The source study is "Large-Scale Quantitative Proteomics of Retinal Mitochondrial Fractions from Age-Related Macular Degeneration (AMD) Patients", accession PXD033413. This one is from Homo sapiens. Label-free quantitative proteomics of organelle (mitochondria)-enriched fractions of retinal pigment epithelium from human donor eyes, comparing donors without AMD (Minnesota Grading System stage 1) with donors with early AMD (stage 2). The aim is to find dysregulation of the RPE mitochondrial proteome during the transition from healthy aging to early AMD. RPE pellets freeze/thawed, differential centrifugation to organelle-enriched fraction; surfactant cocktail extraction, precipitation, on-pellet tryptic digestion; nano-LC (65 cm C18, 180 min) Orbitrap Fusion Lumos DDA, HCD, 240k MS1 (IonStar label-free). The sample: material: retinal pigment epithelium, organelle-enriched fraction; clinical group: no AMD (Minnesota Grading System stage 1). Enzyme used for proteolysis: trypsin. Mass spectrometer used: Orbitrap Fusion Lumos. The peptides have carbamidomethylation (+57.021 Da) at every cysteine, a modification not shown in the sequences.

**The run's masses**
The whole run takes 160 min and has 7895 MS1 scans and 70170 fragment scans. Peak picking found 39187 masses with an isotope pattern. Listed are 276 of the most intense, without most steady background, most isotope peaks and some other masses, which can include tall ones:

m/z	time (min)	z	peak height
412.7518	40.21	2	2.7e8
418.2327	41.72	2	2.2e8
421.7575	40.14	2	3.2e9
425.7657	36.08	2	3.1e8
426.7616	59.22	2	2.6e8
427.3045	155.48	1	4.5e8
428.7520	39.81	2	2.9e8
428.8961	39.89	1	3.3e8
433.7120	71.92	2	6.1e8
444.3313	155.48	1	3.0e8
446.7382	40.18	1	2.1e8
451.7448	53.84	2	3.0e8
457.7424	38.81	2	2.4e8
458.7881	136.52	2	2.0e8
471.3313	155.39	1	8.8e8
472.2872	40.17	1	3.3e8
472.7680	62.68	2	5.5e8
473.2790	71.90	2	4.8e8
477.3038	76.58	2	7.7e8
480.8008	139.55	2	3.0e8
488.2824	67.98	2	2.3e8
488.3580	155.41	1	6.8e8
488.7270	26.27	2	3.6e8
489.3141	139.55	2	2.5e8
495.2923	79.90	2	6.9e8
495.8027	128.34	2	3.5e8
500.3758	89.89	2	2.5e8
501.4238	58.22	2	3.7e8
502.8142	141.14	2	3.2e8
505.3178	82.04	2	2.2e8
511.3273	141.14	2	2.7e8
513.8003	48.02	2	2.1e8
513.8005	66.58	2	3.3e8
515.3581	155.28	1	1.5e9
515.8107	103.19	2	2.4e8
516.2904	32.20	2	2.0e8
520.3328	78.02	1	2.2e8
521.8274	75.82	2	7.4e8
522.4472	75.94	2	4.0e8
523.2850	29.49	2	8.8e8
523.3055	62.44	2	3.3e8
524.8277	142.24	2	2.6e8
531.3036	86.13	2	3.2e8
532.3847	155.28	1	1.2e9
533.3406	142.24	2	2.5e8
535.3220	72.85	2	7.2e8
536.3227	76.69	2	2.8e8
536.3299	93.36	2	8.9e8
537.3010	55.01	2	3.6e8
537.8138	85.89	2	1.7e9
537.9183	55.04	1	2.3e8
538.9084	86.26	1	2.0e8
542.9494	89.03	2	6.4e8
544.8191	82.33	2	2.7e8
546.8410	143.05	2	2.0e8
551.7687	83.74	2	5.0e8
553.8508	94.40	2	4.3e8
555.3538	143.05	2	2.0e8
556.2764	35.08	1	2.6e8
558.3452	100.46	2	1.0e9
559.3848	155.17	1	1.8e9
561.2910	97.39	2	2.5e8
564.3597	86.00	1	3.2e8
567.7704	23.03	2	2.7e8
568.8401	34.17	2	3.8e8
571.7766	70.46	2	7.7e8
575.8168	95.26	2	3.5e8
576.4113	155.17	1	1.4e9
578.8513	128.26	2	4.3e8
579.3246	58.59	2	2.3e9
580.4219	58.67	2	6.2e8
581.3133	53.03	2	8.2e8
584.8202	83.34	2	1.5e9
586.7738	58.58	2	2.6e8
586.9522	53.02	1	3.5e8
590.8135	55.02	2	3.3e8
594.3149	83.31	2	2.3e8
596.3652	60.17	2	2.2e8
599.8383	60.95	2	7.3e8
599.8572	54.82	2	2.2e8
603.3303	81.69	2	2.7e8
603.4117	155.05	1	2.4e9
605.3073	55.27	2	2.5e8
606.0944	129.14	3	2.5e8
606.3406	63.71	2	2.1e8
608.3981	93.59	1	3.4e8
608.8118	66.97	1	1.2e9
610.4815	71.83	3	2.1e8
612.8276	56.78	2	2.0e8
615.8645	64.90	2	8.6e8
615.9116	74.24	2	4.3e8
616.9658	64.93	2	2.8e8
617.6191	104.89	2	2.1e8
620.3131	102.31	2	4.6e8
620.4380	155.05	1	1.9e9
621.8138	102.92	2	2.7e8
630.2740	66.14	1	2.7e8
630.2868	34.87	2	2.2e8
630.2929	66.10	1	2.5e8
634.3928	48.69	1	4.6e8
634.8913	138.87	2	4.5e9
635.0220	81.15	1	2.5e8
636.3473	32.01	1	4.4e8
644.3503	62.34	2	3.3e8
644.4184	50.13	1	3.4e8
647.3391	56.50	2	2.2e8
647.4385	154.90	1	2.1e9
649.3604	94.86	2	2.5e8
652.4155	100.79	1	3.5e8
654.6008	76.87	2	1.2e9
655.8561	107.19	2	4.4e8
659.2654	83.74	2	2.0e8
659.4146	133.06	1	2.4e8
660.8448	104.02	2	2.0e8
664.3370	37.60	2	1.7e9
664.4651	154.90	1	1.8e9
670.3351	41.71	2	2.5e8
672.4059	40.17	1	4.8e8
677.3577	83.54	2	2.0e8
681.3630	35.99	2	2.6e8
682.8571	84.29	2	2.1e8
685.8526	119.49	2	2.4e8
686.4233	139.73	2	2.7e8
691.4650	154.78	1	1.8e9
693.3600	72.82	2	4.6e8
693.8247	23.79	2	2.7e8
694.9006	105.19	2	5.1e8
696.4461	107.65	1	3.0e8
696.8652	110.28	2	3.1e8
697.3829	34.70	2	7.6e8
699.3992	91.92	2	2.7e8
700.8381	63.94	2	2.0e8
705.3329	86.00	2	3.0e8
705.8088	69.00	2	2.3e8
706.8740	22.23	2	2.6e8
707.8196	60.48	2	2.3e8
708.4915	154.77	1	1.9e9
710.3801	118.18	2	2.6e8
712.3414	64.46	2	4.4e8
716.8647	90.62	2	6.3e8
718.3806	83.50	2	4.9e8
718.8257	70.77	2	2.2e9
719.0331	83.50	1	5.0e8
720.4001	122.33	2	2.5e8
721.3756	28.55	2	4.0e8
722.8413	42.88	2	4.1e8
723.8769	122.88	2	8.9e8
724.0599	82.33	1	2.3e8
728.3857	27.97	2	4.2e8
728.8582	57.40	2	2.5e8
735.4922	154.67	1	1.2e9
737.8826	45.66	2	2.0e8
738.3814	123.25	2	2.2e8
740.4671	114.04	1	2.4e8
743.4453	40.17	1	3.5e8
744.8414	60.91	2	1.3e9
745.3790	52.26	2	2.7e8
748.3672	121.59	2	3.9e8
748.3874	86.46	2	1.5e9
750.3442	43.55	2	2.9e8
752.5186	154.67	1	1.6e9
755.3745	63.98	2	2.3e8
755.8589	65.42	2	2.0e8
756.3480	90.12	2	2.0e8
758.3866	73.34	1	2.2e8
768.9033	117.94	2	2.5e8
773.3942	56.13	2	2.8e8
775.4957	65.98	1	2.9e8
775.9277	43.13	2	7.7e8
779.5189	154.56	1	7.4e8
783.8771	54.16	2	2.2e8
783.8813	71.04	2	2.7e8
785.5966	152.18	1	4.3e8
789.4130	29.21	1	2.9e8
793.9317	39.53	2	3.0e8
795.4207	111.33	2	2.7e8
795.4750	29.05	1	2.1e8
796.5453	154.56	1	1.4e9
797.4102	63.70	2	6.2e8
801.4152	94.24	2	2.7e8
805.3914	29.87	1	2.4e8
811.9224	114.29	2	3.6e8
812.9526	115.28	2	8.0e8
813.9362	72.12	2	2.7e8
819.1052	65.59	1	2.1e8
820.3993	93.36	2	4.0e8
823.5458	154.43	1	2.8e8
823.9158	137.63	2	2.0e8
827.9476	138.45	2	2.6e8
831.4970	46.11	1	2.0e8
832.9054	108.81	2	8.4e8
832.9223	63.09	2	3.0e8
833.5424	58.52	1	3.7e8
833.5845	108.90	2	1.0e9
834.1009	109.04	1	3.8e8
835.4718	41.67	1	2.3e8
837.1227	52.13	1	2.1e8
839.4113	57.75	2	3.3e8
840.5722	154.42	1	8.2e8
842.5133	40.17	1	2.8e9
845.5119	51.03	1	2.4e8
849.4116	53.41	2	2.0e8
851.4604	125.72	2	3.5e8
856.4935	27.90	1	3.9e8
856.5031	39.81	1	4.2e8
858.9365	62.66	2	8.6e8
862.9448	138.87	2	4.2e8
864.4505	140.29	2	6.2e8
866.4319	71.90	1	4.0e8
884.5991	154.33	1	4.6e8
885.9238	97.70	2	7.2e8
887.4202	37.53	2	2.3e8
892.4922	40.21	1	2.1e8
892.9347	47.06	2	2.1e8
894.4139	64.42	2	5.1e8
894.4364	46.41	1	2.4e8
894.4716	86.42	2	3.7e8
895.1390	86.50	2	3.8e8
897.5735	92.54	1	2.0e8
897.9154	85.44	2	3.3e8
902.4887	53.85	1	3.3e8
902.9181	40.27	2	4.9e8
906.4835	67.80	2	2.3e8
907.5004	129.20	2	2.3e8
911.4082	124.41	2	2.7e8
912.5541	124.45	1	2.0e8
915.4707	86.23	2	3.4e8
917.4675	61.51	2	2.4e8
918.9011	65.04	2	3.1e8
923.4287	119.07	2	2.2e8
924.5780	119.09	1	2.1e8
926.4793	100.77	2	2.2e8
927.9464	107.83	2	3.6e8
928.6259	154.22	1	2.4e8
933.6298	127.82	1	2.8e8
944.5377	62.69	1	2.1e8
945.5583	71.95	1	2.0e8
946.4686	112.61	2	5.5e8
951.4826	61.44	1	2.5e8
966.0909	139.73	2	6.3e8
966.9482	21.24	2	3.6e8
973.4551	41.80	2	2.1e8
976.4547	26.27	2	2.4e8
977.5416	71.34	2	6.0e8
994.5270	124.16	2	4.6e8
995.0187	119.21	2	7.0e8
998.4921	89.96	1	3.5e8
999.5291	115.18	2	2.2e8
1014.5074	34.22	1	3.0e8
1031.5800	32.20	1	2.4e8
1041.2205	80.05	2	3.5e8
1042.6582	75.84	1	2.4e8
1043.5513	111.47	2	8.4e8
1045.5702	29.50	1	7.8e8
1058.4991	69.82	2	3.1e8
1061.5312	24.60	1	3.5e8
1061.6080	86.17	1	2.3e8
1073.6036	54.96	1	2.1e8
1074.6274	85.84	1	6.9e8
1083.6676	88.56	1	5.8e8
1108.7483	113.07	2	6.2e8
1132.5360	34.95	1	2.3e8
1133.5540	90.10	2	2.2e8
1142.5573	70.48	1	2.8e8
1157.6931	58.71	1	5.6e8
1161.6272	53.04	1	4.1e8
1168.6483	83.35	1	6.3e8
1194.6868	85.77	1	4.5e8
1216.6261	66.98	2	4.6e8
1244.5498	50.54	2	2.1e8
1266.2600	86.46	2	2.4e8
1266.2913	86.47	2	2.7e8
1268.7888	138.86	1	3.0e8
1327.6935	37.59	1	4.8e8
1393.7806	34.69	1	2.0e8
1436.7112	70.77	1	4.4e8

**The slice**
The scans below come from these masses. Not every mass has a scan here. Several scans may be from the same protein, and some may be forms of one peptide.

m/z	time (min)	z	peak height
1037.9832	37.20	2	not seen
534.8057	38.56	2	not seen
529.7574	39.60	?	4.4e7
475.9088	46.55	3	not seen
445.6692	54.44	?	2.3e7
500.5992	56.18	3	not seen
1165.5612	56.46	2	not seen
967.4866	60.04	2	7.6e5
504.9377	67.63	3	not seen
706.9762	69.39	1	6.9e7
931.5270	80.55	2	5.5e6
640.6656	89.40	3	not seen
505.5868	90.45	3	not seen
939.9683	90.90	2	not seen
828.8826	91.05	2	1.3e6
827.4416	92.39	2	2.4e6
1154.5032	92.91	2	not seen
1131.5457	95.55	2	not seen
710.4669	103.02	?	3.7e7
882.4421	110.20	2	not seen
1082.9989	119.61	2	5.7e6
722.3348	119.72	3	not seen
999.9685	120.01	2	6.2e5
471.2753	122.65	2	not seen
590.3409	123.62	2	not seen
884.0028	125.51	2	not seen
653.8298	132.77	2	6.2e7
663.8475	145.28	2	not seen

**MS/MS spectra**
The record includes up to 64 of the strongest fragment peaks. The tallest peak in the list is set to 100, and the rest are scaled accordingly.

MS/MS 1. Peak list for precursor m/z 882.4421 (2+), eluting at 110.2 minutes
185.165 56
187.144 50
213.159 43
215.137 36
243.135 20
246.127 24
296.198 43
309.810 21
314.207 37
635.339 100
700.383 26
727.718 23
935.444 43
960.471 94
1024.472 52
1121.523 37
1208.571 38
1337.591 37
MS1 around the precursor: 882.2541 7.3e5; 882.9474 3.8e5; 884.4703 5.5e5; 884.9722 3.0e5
Rank 1: LVTLESWANDPDYLK
Estimated probability: 99%
Peak assignments:
| m/z | ion |
|---|---|
| 635.339 | y5 |
| 935.444 | y8 |
| 1121.523 | y9 |
| 1337.591 | y11 |
| 213.159 | b2 |
| 314.207 | b3 |
| 296.198 | b3-H2O |
| 185.165 | a2 |
| 187.144 | int TL-CO |
| 215.137 | int TL |
| 243.135 | int LE |

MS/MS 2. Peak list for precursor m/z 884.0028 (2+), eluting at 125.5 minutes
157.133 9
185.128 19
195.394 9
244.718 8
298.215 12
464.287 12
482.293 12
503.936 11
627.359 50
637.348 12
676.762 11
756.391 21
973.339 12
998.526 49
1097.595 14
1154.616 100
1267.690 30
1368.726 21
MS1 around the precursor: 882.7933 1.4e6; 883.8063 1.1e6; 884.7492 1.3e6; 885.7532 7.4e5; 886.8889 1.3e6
Rank 1: AILTTIGVLEEPLGNAR
Estimated probability: 99%
Peak assignments:
| m/z | ion |
|---|---|
| 627.359 | y6 |
| 756.391 | y7 |
| 998.526 | y9 |
| 1097.595 | y10 |
| 1154.616 | y11 |
| 1267.690 | y12 |
| 1368.726 | y13 |
| 185.128 | b2 |
| 298.215 | b3 |
| 482.293 | b5-H2O |
| 157.133 | a2 |

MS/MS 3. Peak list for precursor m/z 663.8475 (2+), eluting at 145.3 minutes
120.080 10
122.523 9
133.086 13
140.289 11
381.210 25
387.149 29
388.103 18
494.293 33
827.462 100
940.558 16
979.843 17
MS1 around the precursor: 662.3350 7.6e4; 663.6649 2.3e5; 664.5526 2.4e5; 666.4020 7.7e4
Rank 1: no peptide assigned

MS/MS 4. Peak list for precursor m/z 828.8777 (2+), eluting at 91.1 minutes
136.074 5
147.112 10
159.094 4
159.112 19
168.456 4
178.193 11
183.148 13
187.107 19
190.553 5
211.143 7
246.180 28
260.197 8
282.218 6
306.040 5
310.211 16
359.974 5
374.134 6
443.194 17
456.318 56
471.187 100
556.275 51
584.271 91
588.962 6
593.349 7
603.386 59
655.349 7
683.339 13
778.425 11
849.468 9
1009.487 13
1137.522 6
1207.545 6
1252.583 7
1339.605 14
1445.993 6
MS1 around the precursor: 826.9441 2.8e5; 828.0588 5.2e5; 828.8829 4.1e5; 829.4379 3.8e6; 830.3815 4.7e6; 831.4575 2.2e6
Rank 1: SVMSDQCAGQWFLK
Estimated probability: 99%
Peak assignments:
| m/z | ion |
|---|---|
| 147.112 | y1 |
| 260.197 | y2 |
| 593.349 | y4 |
| 778.425 | y6 |
| 849.468 | y7 |
| 1009.487 | y8 |
| 1252.583 | y10 |
| 1339.605 | y11 |
| 187.107 | b2 |
| 159.112 | a2 |
| 159.094 | imm. W |

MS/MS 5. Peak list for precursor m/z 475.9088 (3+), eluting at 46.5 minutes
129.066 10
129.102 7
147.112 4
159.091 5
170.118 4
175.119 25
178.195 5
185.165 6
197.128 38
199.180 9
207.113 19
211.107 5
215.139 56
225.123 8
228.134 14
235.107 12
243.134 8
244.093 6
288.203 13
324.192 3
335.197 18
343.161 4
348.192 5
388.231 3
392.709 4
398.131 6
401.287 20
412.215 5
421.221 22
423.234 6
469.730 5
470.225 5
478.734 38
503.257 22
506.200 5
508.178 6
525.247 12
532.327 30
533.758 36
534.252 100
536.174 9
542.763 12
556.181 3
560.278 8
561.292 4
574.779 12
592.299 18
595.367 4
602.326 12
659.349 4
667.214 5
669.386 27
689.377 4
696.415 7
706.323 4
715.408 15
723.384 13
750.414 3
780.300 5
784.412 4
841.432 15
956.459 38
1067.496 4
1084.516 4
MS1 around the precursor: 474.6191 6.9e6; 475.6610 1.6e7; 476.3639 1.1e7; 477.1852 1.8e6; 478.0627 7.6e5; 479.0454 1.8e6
Rank 1: EIVQDGDHMIIR
Estimated probability: 99%
Peak assignments:
| m/z | ion |
|---|---|
| 175.119 | y1 |
| 288.203 | y2 |
| 401.287 | y3 |
| 532.327 | y4 |
| 669.386 | y5 |
| 335.197 | y5²⁺ |
| 784.412 | y6 |
| 392.709 | y6²⁺ |
| 841.432 | y7 |
| 421.221 | y7²⁺ |
| 956.459 | y8 |
| 478.734 | y8²⁺ |
| 1084.516 | y9 |
| 542.763 | y9²⁺ |
| 592.299 | y10²⁺ |
| 243.134 | b2 |
| 412.215 | y7-H2O²⁺ |
| 469.730 | y8-H2O²⁺ |
| 1067.496 | y9-NH3 |
| 533.758 | y9-H2O²⁺ |
| 534.252 | y9-NH3²⁺ |
| 225.123 | b2-H2O |
| 324.192 | b3-H2O |
| 215.139 | a2 |
| 228.134 | int VQ |
| 244.093 | int QD |
| 343.161 | int VQD |
Likely co-fragmented peptide: SFLVGEAAR (2+), giving b2 235.107, b3 348.192, y5 503.257, y6 602.326, y7 715.408

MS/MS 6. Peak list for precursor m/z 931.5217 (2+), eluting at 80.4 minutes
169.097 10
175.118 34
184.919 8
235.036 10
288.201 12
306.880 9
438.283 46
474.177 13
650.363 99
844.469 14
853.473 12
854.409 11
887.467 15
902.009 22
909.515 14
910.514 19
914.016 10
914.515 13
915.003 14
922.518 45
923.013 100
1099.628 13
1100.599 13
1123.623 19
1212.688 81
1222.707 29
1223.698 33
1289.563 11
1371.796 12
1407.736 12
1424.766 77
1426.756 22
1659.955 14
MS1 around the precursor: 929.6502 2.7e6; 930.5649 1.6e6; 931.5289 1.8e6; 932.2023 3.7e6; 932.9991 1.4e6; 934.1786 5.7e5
Rank 1: APIRPDIVNFVHTNLR
Estimated probability: 90%
Peak assignments:
| m/z | ion |
|---|---|
| 175.118 | y1 |
| 288.201 | y2 |
| 1212.688 | y10 |
| 1424.766 | y12 |
| 169.097 | b2 |
| 438.283 | b4 |
| 650.363 | b6 |
| 1123.623 | b10 |
| 1222.707 | b11 |
| 844.469 | b15²⁺ |
| 1407.736 | y12-NH3 |
| 922.518 | precursor-H2O²⁺ |
| 923.013 | precursor-NH3²⁺ |

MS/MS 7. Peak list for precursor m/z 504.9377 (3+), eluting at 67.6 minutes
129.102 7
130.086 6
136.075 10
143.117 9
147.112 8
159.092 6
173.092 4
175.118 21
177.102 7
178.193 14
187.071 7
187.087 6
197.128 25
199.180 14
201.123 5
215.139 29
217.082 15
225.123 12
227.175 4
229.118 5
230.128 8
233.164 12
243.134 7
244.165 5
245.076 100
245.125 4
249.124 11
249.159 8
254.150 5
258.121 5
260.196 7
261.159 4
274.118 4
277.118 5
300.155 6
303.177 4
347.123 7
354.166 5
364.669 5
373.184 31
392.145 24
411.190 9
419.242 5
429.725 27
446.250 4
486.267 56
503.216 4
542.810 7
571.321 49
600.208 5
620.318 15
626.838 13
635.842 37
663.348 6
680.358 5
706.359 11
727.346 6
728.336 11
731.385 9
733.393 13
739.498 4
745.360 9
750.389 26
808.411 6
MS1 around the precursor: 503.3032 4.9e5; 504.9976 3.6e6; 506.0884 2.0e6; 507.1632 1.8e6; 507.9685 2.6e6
Rank 1: ELEGILLPSDRDR
Estimated probability: 99%
Peak assignments:
| m/z | ion |
|---|---|
| 175.118 | y1 |
| 446.250 | y3 |
| 745.360 | y6 |
| 373.184 | y6²⁺ |
| 429.725 | y7²⁺ |
| 486.267 | y8²⁺ |
| 542.810 | y9²⁺ |
| 571.321 | y10²⁺ |
| 635.842 | y11²⁺ |
| 243.134 | b2 |
| 727.346 | y6-H2O |
| 728.336 | y6-NH3 |
| 364.669 | y6-NH3²⁺ |
| 626.838 | y11-H2O²⁺ |
| 225.123 | b2-H2O |
| 354.166 | b3-H2O |
| 411.190 | b4-H2O |
| 215.139 | a2 |
| 187.071 | int EG |
| 199.180 | int IL-CO |
| 227.175 | int IL |
| 300.155 | int LEG |

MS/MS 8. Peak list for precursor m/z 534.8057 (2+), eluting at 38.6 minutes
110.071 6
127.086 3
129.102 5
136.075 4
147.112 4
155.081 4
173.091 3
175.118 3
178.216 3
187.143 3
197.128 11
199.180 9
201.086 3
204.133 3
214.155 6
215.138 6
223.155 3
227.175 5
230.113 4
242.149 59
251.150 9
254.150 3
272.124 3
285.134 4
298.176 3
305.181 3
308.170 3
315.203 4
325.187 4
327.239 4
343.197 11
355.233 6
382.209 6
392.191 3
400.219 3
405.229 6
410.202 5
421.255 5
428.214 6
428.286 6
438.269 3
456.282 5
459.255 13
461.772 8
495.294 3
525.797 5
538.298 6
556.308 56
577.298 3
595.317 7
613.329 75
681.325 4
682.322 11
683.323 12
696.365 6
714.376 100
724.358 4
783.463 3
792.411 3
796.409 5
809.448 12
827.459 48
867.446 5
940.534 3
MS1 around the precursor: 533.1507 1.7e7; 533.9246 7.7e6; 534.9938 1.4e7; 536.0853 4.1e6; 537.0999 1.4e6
Rank 1: GAILTGPPGTGK
Estimated probability: 99%
Peak assignments:
| m/z | ion |
|---|---|
| 147.112 | y1 |
| 204.133 | y2 |
| 305.181 | y3 |
| 459.255 | y5 |
| 556.308 | y6 |
| 613.329 | y7 |
| 714.376 | y8 |
| 827.459 | y9 |
| 242.149 | b3 |
| 355.233 | b4 |
| 456.282 | b5 |
| 129.102 | y1-H2O |
| 538.298 | y6-H2O |
| 595.317 | y7-H2O |
| 696.365 | y8-H2O |
| 809.448 | y9-H2O |
| 405.229 | y9-H2O²⁺ |
| 461.772 | y10-H2O²⁺ |
| 438.269 | b5-H2O |
| 495.294 | b6-H2O |
| 214.155 | a3 |
| 327.239 | a4 |
| 428.286 | a5 |
| 525.797 | precursor-H2O²⁺ |
| 127.086 | int GP-CO |
| 155.081 | int GP |
| 187.143 | int LT-CO |
| 197.128 | int LT-H2O |
| 199.180 | int IL-CO |
| 215.138 | int LT |
| 227.175 | int IL |
| 410.202 | int PPGTG |

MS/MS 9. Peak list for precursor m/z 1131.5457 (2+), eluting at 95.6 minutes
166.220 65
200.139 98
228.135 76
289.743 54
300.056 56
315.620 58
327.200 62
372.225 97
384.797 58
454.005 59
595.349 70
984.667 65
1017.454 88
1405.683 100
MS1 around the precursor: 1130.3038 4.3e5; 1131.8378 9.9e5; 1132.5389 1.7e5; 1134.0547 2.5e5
Rank 1: NLVGSGSEIQFLSEAQDDPQK
Estimated probability: 90%
Peak assignments:
| m/z | ion |
|---|---|
| 372.225 | y3 |
| 1017.454 | y9 |
| 1405.683 | y12 |
| 228.135 | b2 |
| 327.200 | b3 |
| 200.139 | a2 |

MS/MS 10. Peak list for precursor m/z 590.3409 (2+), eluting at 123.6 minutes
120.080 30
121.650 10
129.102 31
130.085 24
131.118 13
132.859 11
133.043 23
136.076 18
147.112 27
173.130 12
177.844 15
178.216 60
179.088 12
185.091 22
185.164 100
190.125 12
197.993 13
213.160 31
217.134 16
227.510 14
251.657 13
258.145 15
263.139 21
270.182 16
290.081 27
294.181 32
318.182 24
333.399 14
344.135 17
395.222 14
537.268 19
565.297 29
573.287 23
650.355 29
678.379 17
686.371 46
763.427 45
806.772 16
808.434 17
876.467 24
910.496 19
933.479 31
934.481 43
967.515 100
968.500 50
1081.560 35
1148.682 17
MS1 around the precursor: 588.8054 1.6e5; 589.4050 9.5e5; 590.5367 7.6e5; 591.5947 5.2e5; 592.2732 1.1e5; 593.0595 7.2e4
Rank 1: VLGFLIENFK
Estimated probability: 99%
Peak assignments:
| m/z | ion |
|---|---|
| 147.112 | y1 |
| 294.181 | y2 |
| 537.268 | y4 |
| 650.355 | y5 |
| 763.427 | y6 |
| 910.496 | y7 |
| 967.515 | y8 |
| 213.160 | b2 |
| 270.182 | b3 |
| 129.102 | y1-H2O |
| 130.085 | y1-NH3 |
| 185.164 | a2 |
| 318.182 | int LGF |
| 120.080 | imm. F |
Likely co-fragmented peptide: TKDDIIICEIGDVFK (3+), giving y5 565.297, b5 573.287, y6 678.379, b6 686.371

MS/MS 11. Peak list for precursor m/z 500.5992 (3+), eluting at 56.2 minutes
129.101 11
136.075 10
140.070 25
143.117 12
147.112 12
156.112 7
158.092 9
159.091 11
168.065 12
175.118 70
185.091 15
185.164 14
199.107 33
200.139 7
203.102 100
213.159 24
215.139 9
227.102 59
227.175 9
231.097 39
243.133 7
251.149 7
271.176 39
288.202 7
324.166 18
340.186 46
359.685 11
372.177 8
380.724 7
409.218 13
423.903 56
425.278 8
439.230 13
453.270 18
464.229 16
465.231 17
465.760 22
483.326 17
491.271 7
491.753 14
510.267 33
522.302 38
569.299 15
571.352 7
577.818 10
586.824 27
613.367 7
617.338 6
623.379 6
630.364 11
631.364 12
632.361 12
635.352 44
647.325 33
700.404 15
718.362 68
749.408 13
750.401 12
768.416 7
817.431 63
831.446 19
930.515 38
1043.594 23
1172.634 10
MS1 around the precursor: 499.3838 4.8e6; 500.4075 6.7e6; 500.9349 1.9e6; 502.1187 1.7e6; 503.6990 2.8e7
Rank 1: TEPELLVAHAYTR
Estimated probability: 99%
Peak assignments:
| m/z | ion |
|---|---|
| 175.118 | y1 |
| 439.230 | y3 |
| 510.267 | y4 |
| 647.325 | y5 |
| 324.166 | y5²⁺ |
| 718.362 | y6 |
| 359.685 | y6²⁺ |
| 817.431 | y7 |
| 409.218 | y7²⁺ |
| 930.515 | y8 |
| 465.760 | y8²⁺ |
| 1043.594 | y9 |
| 522.302 | y9²⁺ |
| 1172.634 | y10 |
| 586.824 | y10²⁺ |
| 635.352 | y11²⁺ |
| 423.903 | y11³⁺ |
| 231.097 | b2 |
| 158.092 | y1-NH3 |
| 577.818 | y10-H2O²⁺ |
| 203.102 | a2 |
| 185.164 | int LV-CO |
| 199.107 | int EP-CO |
| 213.159 | int LV |
| 215.139 | int EL-CO |
| 227.102 | int EP |
| 227.175 | int LL |
| 243.133 | int EL |
| 340.186 | int PEL |
| 453.270 | int PELL |
| 623.379 | int PELLVA |
| 136.075 | imm. Y |

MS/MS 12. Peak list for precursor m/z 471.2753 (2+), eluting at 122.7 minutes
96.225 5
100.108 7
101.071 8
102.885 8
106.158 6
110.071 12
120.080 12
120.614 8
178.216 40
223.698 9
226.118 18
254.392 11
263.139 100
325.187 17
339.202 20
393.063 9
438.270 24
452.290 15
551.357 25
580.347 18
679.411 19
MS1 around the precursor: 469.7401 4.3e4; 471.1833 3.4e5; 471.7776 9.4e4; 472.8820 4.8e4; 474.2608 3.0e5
Rank 1: VPQILQPF
Estimated probability: 95%
Peak assignments:
| m/z | ion |
|---|---|
| 263.139 | y2 |
| 325.187 | b3 |
| 438.270 | b4 |
| 551.357 | b5 |
| 679.411 | b6 |
| 226.118 | int PQ |
| 339.202 | int PQI |
| 580.347 | int PQILQ |
| 101.071 | imm. Q |
| 120.080 | imm. F |

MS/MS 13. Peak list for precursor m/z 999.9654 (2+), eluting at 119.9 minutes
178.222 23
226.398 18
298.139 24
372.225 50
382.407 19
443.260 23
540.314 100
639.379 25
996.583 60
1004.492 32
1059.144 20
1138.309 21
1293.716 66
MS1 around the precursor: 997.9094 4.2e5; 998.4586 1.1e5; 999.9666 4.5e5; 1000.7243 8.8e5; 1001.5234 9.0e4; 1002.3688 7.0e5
Rank 1: EDDCWPAEPLFVPAPGAK
Estimated probability: 90%
Peak assignments:
| m/z | ion |
|---|---|
| 372.225 | y4 |
| 443.260 | y5 |
| 540.314 | y6 |
| 639.379 | y7 |
| 996.583 | y10 |
| 1293.716 | y13 |
| 298.139 | int PAE |

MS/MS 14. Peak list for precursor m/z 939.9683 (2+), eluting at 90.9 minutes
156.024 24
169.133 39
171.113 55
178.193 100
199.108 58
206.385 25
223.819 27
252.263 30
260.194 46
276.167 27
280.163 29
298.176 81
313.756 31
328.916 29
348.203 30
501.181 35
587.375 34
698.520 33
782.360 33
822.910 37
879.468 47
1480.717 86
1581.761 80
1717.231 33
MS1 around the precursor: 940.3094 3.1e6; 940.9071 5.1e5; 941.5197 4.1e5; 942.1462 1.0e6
Rank 1: TPVTSDEDQGYVDLVIK
Estimated probability: 90%
Peak assignments:
| m/z | ion |
|---|---|
| 260.194 | y2 |
| 587.375 | y5 |
| 1480.717 | y13 |
| 1581.761 | y14 |
| 199.108 | b2 |
| 298.176 | b3 |
| 280.163 | b3-H2O |
| 171.113 | a2 |

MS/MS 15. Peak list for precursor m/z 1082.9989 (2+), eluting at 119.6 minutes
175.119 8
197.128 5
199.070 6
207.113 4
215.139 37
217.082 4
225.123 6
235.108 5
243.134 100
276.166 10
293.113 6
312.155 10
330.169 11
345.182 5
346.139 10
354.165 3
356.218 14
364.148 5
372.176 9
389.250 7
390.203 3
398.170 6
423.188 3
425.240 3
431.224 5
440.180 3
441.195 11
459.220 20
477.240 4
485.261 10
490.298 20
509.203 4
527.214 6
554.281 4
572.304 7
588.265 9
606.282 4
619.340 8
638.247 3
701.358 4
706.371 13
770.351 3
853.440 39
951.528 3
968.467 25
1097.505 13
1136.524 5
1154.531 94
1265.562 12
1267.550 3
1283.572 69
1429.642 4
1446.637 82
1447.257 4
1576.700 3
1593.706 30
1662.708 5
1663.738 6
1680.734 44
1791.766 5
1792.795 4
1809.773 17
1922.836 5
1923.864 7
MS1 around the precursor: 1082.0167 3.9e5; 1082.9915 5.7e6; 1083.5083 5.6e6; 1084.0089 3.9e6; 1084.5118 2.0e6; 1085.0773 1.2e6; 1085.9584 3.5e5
Rank 1: IEIESFYEGEDFSETLTR
Estimated probability: 99%
Peak assignments:
| m/z | ion |
|---|---|
| 175.119 | y1 |
| 276.166 | y2 |
| 389.250 | y3 |
| 490.298 | y4 |
| 619.340 | y5 |
| 706.371 | y6 |
| 853.440 | y7 |
| 968.467 | y8 |
| 1097.505 | y9 |
| 1154.531 | y10 |
| 1283.572 | y11 |
| 1446.637 | y12 |
| 1593.706 | y13 |
| 1680.734 | y14 |
| 1809.773 | y15 |
| 243.134 | b2 |
| 356.218 | b3 |
| 485.261 | b4 |
| 1136.524 | y10-H2O |
| 1265.562 | y11-H2O |
| 1791.766 | y15-H2O |
| 225.123 | b2-H2O |
| 554.281 | b5-H2O |
| 215.139 | a2 |
| 199.070 | int ES-H2O |
| 207.113 | int SF-CO |
| 217.082 | int ES |
| 235.108 | int SF |
| 293.113 | int YE |
| 346.139 | int ESF-H2O |
| 354.165 | int EIE-H2O |
| 364.148 | int ESF |
| 372.176 | int EIE |
| 398.170 | int SFY |
| 440.180 | int FYE |
| 527.214 | int ESFY |

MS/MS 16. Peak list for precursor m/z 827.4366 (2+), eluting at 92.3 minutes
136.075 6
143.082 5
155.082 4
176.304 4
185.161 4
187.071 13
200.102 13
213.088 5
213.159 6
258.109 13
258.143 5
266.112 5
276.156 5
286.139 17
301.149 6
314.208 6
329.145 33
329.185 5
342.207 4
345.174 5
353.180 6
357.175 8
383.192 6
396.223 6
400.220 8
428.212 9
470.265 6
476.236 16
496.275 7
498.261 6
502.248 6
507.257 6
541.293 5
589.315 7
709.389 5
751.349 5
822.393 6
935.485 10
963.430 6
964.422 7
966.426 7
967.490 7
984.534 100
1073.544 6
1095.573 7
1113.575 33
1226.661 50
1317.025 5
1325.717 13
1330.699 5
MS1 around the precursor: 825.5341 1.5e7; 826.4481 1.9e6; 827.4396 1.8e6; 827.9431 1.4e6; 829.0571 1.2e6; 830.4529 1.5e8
Rank 1: AAGEVLEPANLLAEEK
Estimated probability: 99%
Peak assignments:
| m/z | ion |
|---|---|
| 276.156 | y2 |
| 476.236 | y4 |
| 589.315 | y5 |
| 984.534 | y9 |
| 1113.575 | y10 |
| 1226.661 | y11 |
| 1325.717 | y12 |
| 143.082 | b2 |
| 200.102 | b3 |
| 329.145 | b4 |
| 428.212 | b5 |
| 541.293 | b6 |
| 258.143 | y2-H2O |
| 1095.573 | y10-H2O |
| 301.149 | a4 |
| 400.220 | a5 |
| 187.071 | int GE |
| 213.159 | int VL |
| 258.109 | int AGE |
| 286.139 | int GEV |
| 357.175 | int AGEV |
| 396.223 | int PANL |

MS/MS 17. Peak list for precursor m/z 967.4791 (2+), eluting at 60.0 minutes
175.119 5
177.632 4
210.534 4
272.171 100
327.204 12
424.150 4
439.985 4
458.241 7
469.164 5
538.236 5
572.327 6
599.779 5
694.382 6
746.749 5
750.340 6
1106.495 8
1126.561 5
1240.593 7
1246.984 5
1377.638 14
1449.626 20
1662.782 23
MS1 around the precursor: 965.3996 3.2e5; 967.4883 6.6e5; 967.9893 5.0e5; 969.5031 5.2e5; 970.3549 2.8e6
Rank 1: VINMVHNLLSSHDSDPR
Estimated probability: 90%
Peak assignments:
| m/z | ion |
|---|---|
| 175.119 | y1 |
| 272.171 | y2 |
| 1126.561 | y10 |
| 1240.593 | y11 |
| 1377.638 | y12 |
| 327.204 | b3 |
| 458.241 | b4 |
| 694.382 | b6 |
| 1662.782 | b15 |

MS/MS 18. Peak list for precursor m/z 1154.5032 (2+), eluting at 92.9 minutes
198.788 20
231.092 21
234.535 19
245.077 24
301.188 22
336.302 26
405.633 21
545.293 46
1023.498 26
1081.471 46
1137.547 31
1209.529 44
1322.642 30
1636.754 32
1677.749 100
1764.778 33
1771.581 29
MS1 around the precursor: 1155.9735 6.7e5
Rank 1: GEDELSPEEIQMFEQENQR
Estimated probability: 90%
Peak assignments:
| m/z | ion |
|---|---|
| 1081.471 | y8 |
| 1209.529 | y9 |
| 1677.749 | y13 |
| 1764.778 | y14 |
| 245.077 | int ED |

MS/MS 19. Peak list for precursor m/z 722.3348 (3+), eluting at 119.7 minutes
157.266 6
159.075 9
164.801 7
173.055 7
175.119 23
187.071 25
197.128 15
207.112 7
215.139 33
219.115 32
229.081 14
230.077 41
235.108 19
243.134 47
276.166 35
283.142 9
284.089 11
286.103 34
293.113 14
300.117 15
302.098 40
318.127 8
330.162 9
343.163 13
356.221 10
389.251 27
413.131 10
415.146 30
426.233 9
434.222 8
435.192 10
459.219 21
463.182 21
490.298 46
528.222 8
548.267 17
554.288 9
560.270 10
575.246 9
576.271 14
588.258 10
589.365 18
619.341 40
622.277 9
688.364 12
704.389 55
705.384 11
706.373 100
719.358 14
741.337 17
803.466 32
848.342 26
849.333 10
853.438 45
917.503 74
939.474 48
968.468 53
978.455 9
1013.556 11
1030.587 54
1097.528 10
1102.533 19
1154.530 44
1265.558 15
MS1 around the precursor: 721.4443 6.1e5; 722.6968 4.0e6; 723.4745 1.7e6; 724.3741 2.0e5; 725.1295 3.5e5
Same neutral mass as scan 15, at another charge and at about the same time. Recurring here: scan 15's y2, y3, y4, y5, y6, y7, y8 and y10.
Rank 1: IEIESFYEGEDFSETLTR
Estimated probability: 99%
Peak assignments:
| m/z | ion |
|---|---|
| 175.119 | y1 |
| 276.166 | y2 |
| 389.251 | y3 |
| 490.298 | y4 |
| 619.341 | y5 |
| 706.373 | y6 |
| 853.438 | y7 |
| 968.468 | y8 |
| 1154.530 | y10 |
| 243.134 | b2 |
| 356.221 | b3 |
| 719.358 | b6 |
| 688.364 | y6-H2O |
| 1265.558 | y11-H2O |
| 554.288 | b5-H2O |
| 215.139 | a2 |
| 284.089 | int GED-H2O |
| 300.117 | int SET-H2O |
| 302.098 | int GED |
| 318.127 | int SET |

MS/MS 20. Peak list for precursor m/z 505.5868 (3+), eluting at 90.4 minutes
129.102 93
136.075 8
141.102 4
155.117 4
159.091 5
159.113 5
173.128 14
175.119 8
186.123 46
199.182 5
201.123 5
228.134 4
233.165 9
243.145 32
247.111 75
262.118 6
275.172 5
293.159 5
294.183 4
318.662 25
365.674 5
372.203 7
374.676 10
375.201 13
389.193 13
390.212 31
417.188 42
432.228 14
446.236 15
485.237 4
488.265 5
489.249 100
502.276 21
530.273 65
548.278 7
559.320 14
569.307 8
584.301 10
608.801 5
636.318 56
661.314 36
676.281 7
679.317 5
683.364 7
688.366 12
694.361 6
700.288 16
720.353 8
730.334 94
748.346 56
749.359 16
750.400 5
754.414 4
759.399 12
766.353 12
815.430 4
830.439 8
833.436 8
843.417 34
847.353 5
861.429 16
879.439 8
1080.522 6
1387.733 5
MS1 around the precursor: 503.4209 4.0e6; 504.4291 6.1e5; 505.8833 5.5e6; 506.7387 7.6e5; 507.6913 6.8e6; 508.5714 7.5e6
Rank 1: EPAHLMSLFGGKPM
Estimated probability: 99%
Peak assignments:
| m/z | ion |
|---|---|
| 247.111 | y2 |
| 375.201 | y3 |
| 432.228 | y4 |
| 489.249 | y5 |
| 636.318 | y6 |
| 318.662 | y6²⁺ |
| 548.278 | b5 |
| 679.317 | b6 |
| 766.353 | b7 |
| 879.439 | b8 |
| 417.188 | b4-H2O |
| 530.273 | b5-H2O |
| 661.314 | b6-H2O |
| 748.346 | b7-H2O |
| 374.676 | b7-H2O²⁺ |
| 861.429 | b8-H2O |
| 173.128 | int SL-CO |
| 186.123 | int GK |
| 201.123 | int SL |
| 243.145 | int GGK |
| 262.118 | int FGG |
| 390.212 | int FGGK |

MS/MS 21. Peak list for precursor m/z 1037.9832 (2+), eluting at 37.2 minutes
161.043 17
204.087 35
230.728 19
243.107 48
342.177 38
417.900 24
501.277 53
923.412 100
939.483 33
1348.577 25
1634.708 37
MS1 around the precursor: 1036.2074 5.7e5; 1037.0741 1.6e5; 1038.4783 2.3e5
Rank 1: NQVVSSTNGELNTDDPTAGR
Estimated probability: 60%
Other possibilities: another sequence or form, probability 40%
Peak assignments:
| m/z | ion |
|---|---|
| 501.277 | y5 |
| 1634.708 | y16 |
| 243.107 | b2 |
| 342.177 | b3 |

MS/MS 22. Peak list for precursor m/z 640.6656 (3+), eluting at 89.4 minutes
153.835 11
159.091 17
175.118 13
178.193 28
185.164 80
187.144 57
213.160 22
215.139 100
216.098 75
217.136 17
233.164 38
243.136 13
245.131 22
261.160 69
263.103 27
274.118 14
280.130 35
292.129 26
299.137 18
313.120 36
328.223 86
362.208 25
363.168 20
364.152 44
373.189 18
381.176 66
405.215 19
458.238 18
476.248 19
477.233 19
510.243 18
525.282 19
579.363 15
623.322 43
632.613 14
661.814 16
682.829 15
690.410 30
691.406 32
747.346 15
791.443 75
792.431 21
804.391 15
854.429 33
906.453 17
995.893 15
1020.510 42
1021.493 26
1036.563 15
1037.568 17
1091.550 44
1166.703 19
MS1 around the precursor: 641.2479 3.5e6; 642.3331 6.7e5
Relative to scan 1, this peptide measures about 156.11 Da heavier. Recurring here: scan 1's b2. Moved by the same mass: scan 1's y5 to 791.443 (y6 here), y8 to 1091.550 (y9 here).
Rank 1: LVTLESWANDPDYLKR
Estimated probability: 99%
Peak assignments:
| m/z | ion |
|---|---|
| 175.118 | y1 |
| 579.363 | y4 |
| 791.443 | y6 |
| 906.453 | y7 |
| 1020.510 | y8 |
| 1091.550 | y9 |
| 682.829 | y11²⁺ |
| 747.346 | y12²⁺ |
| 854.429 | y14²⁺ |
| 213.160 | b2 |
| 185.164 | a2 |
| 159.091 | imm. W |

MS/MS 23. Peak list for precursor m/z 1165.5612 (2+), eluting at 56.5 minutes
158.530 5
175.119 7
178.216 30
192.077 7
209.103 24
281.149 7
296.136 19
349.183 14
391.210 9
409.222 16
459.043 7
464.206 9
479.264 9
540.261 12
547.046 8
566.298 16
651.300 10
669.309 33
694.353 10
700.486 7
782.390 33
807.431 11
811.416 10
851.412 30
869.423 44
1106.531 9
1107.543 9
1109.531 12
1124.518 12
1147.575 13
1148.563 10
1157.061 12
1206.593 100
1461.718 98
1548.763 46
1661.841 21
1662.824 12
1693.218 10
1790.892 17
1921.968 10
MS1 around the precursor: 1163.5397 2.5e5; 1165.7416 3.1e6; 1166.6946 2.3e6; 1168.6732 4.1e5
Rank 1: AHSLMELSPSAPPGGSPHLDSSR
Estimated probability: 99%
Peak assignments:
| m/z | ion |
|---|---|
| 175.119 | y1 |
| 349.183 | y3 |
| 464.206 | y4 |
| 811.416 | y7 |
| 1109.531 | y11 |
| 1206.593 | y12 |
| 1461.718 | y15 |
| 1548.763 | y16 |
| 1661.841 | y17 |
| 1790.892 | y18 |
| 209.103 | b2 |
| 296.136 | b3 |
| 409.222 | b4 |
| 540.261 | b5 |
| 669.309 | b6 |
| 782.390 | b7 |
| 869.423 | b8 |
| 1124.518 | b11 |
| 391.210 | b4-H2O |
| 651.300 | b6-H2O |
| 851.412 | b8-H2O |
| 1106.531 | b11-H2O |
| 1157.061 | precursor-NH3²⁺ |
| 1107.543 | b11-H2O M+1 |

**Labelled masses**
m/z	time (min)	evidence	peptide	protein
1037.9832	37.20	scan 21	NQVVSSTNGELNTDDPTAGR (uncertain)	a variant or close relative of CSNK1G2, if the peptide is right
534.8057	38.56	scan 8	GAILTGPPGTGK	AFG3L2
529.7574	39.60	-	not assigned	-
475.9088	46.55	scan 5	EIVQDGDHMIIR	RBP1
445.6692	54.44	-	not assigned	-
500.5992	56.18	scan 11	TEPELLVAHAYTR	HMOX1
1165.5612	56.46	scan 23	AHSLMELSPSAPPGGSPHLDSSR	STIM1
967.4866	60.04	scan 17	VINMVHNLLSSHDSDPR	DOCK7
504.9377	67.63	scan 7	ELEGILLPSDRDR	OS9
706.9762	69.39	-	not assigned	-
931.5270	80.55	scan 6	APIRPDIVNFVHTNLR	RPL4
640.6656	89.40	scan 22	LVTLESWANDPDYLKR	RSPRY1
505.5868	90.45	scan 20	EPAHLMSLFGGKPM	GSN
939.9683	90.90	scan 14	TPVTSDEDQGYVDLVIK	CYB5R1
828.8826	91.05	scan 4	SVMSDQCAGQWFLK	GBA2
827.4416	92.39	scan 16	AAGEVLEPANLLAEEK	ATP6V1D
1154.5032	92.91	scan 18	GEDELSPEEIQMFEQENQR	STX18
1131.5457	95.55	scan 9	NLVGSGSEIQFLSEAQDDPQK	UXS1
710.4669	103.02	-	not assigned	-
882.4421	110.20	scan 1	LVTLESWANDPDYLK	RSPRY1
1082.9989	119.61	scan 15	IEIESFYEGEDFSETLTR	HSPA5
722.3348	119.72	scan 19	IEIESFYEGEDFSETLTR	HSPA5
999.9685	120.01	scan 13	EDDCWPAEPLFVPAPGAK	BCO1
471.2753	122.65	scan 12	VPQILQPF	SC5D
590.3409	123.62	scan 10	VLGFLIENFK	VPS39
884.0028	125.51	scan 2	AILTTIGVLEEPLGNAR	PPP6R2
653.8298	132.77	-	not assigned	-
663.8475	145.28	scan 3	not assigned	-

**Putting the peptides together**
- Scans 1 and 22: 2 peptides of RING finger and SPRY domain-containing protein 1 (RSPRY1, Q96DX4). These scans cover residues 272-287 of its 576 residues.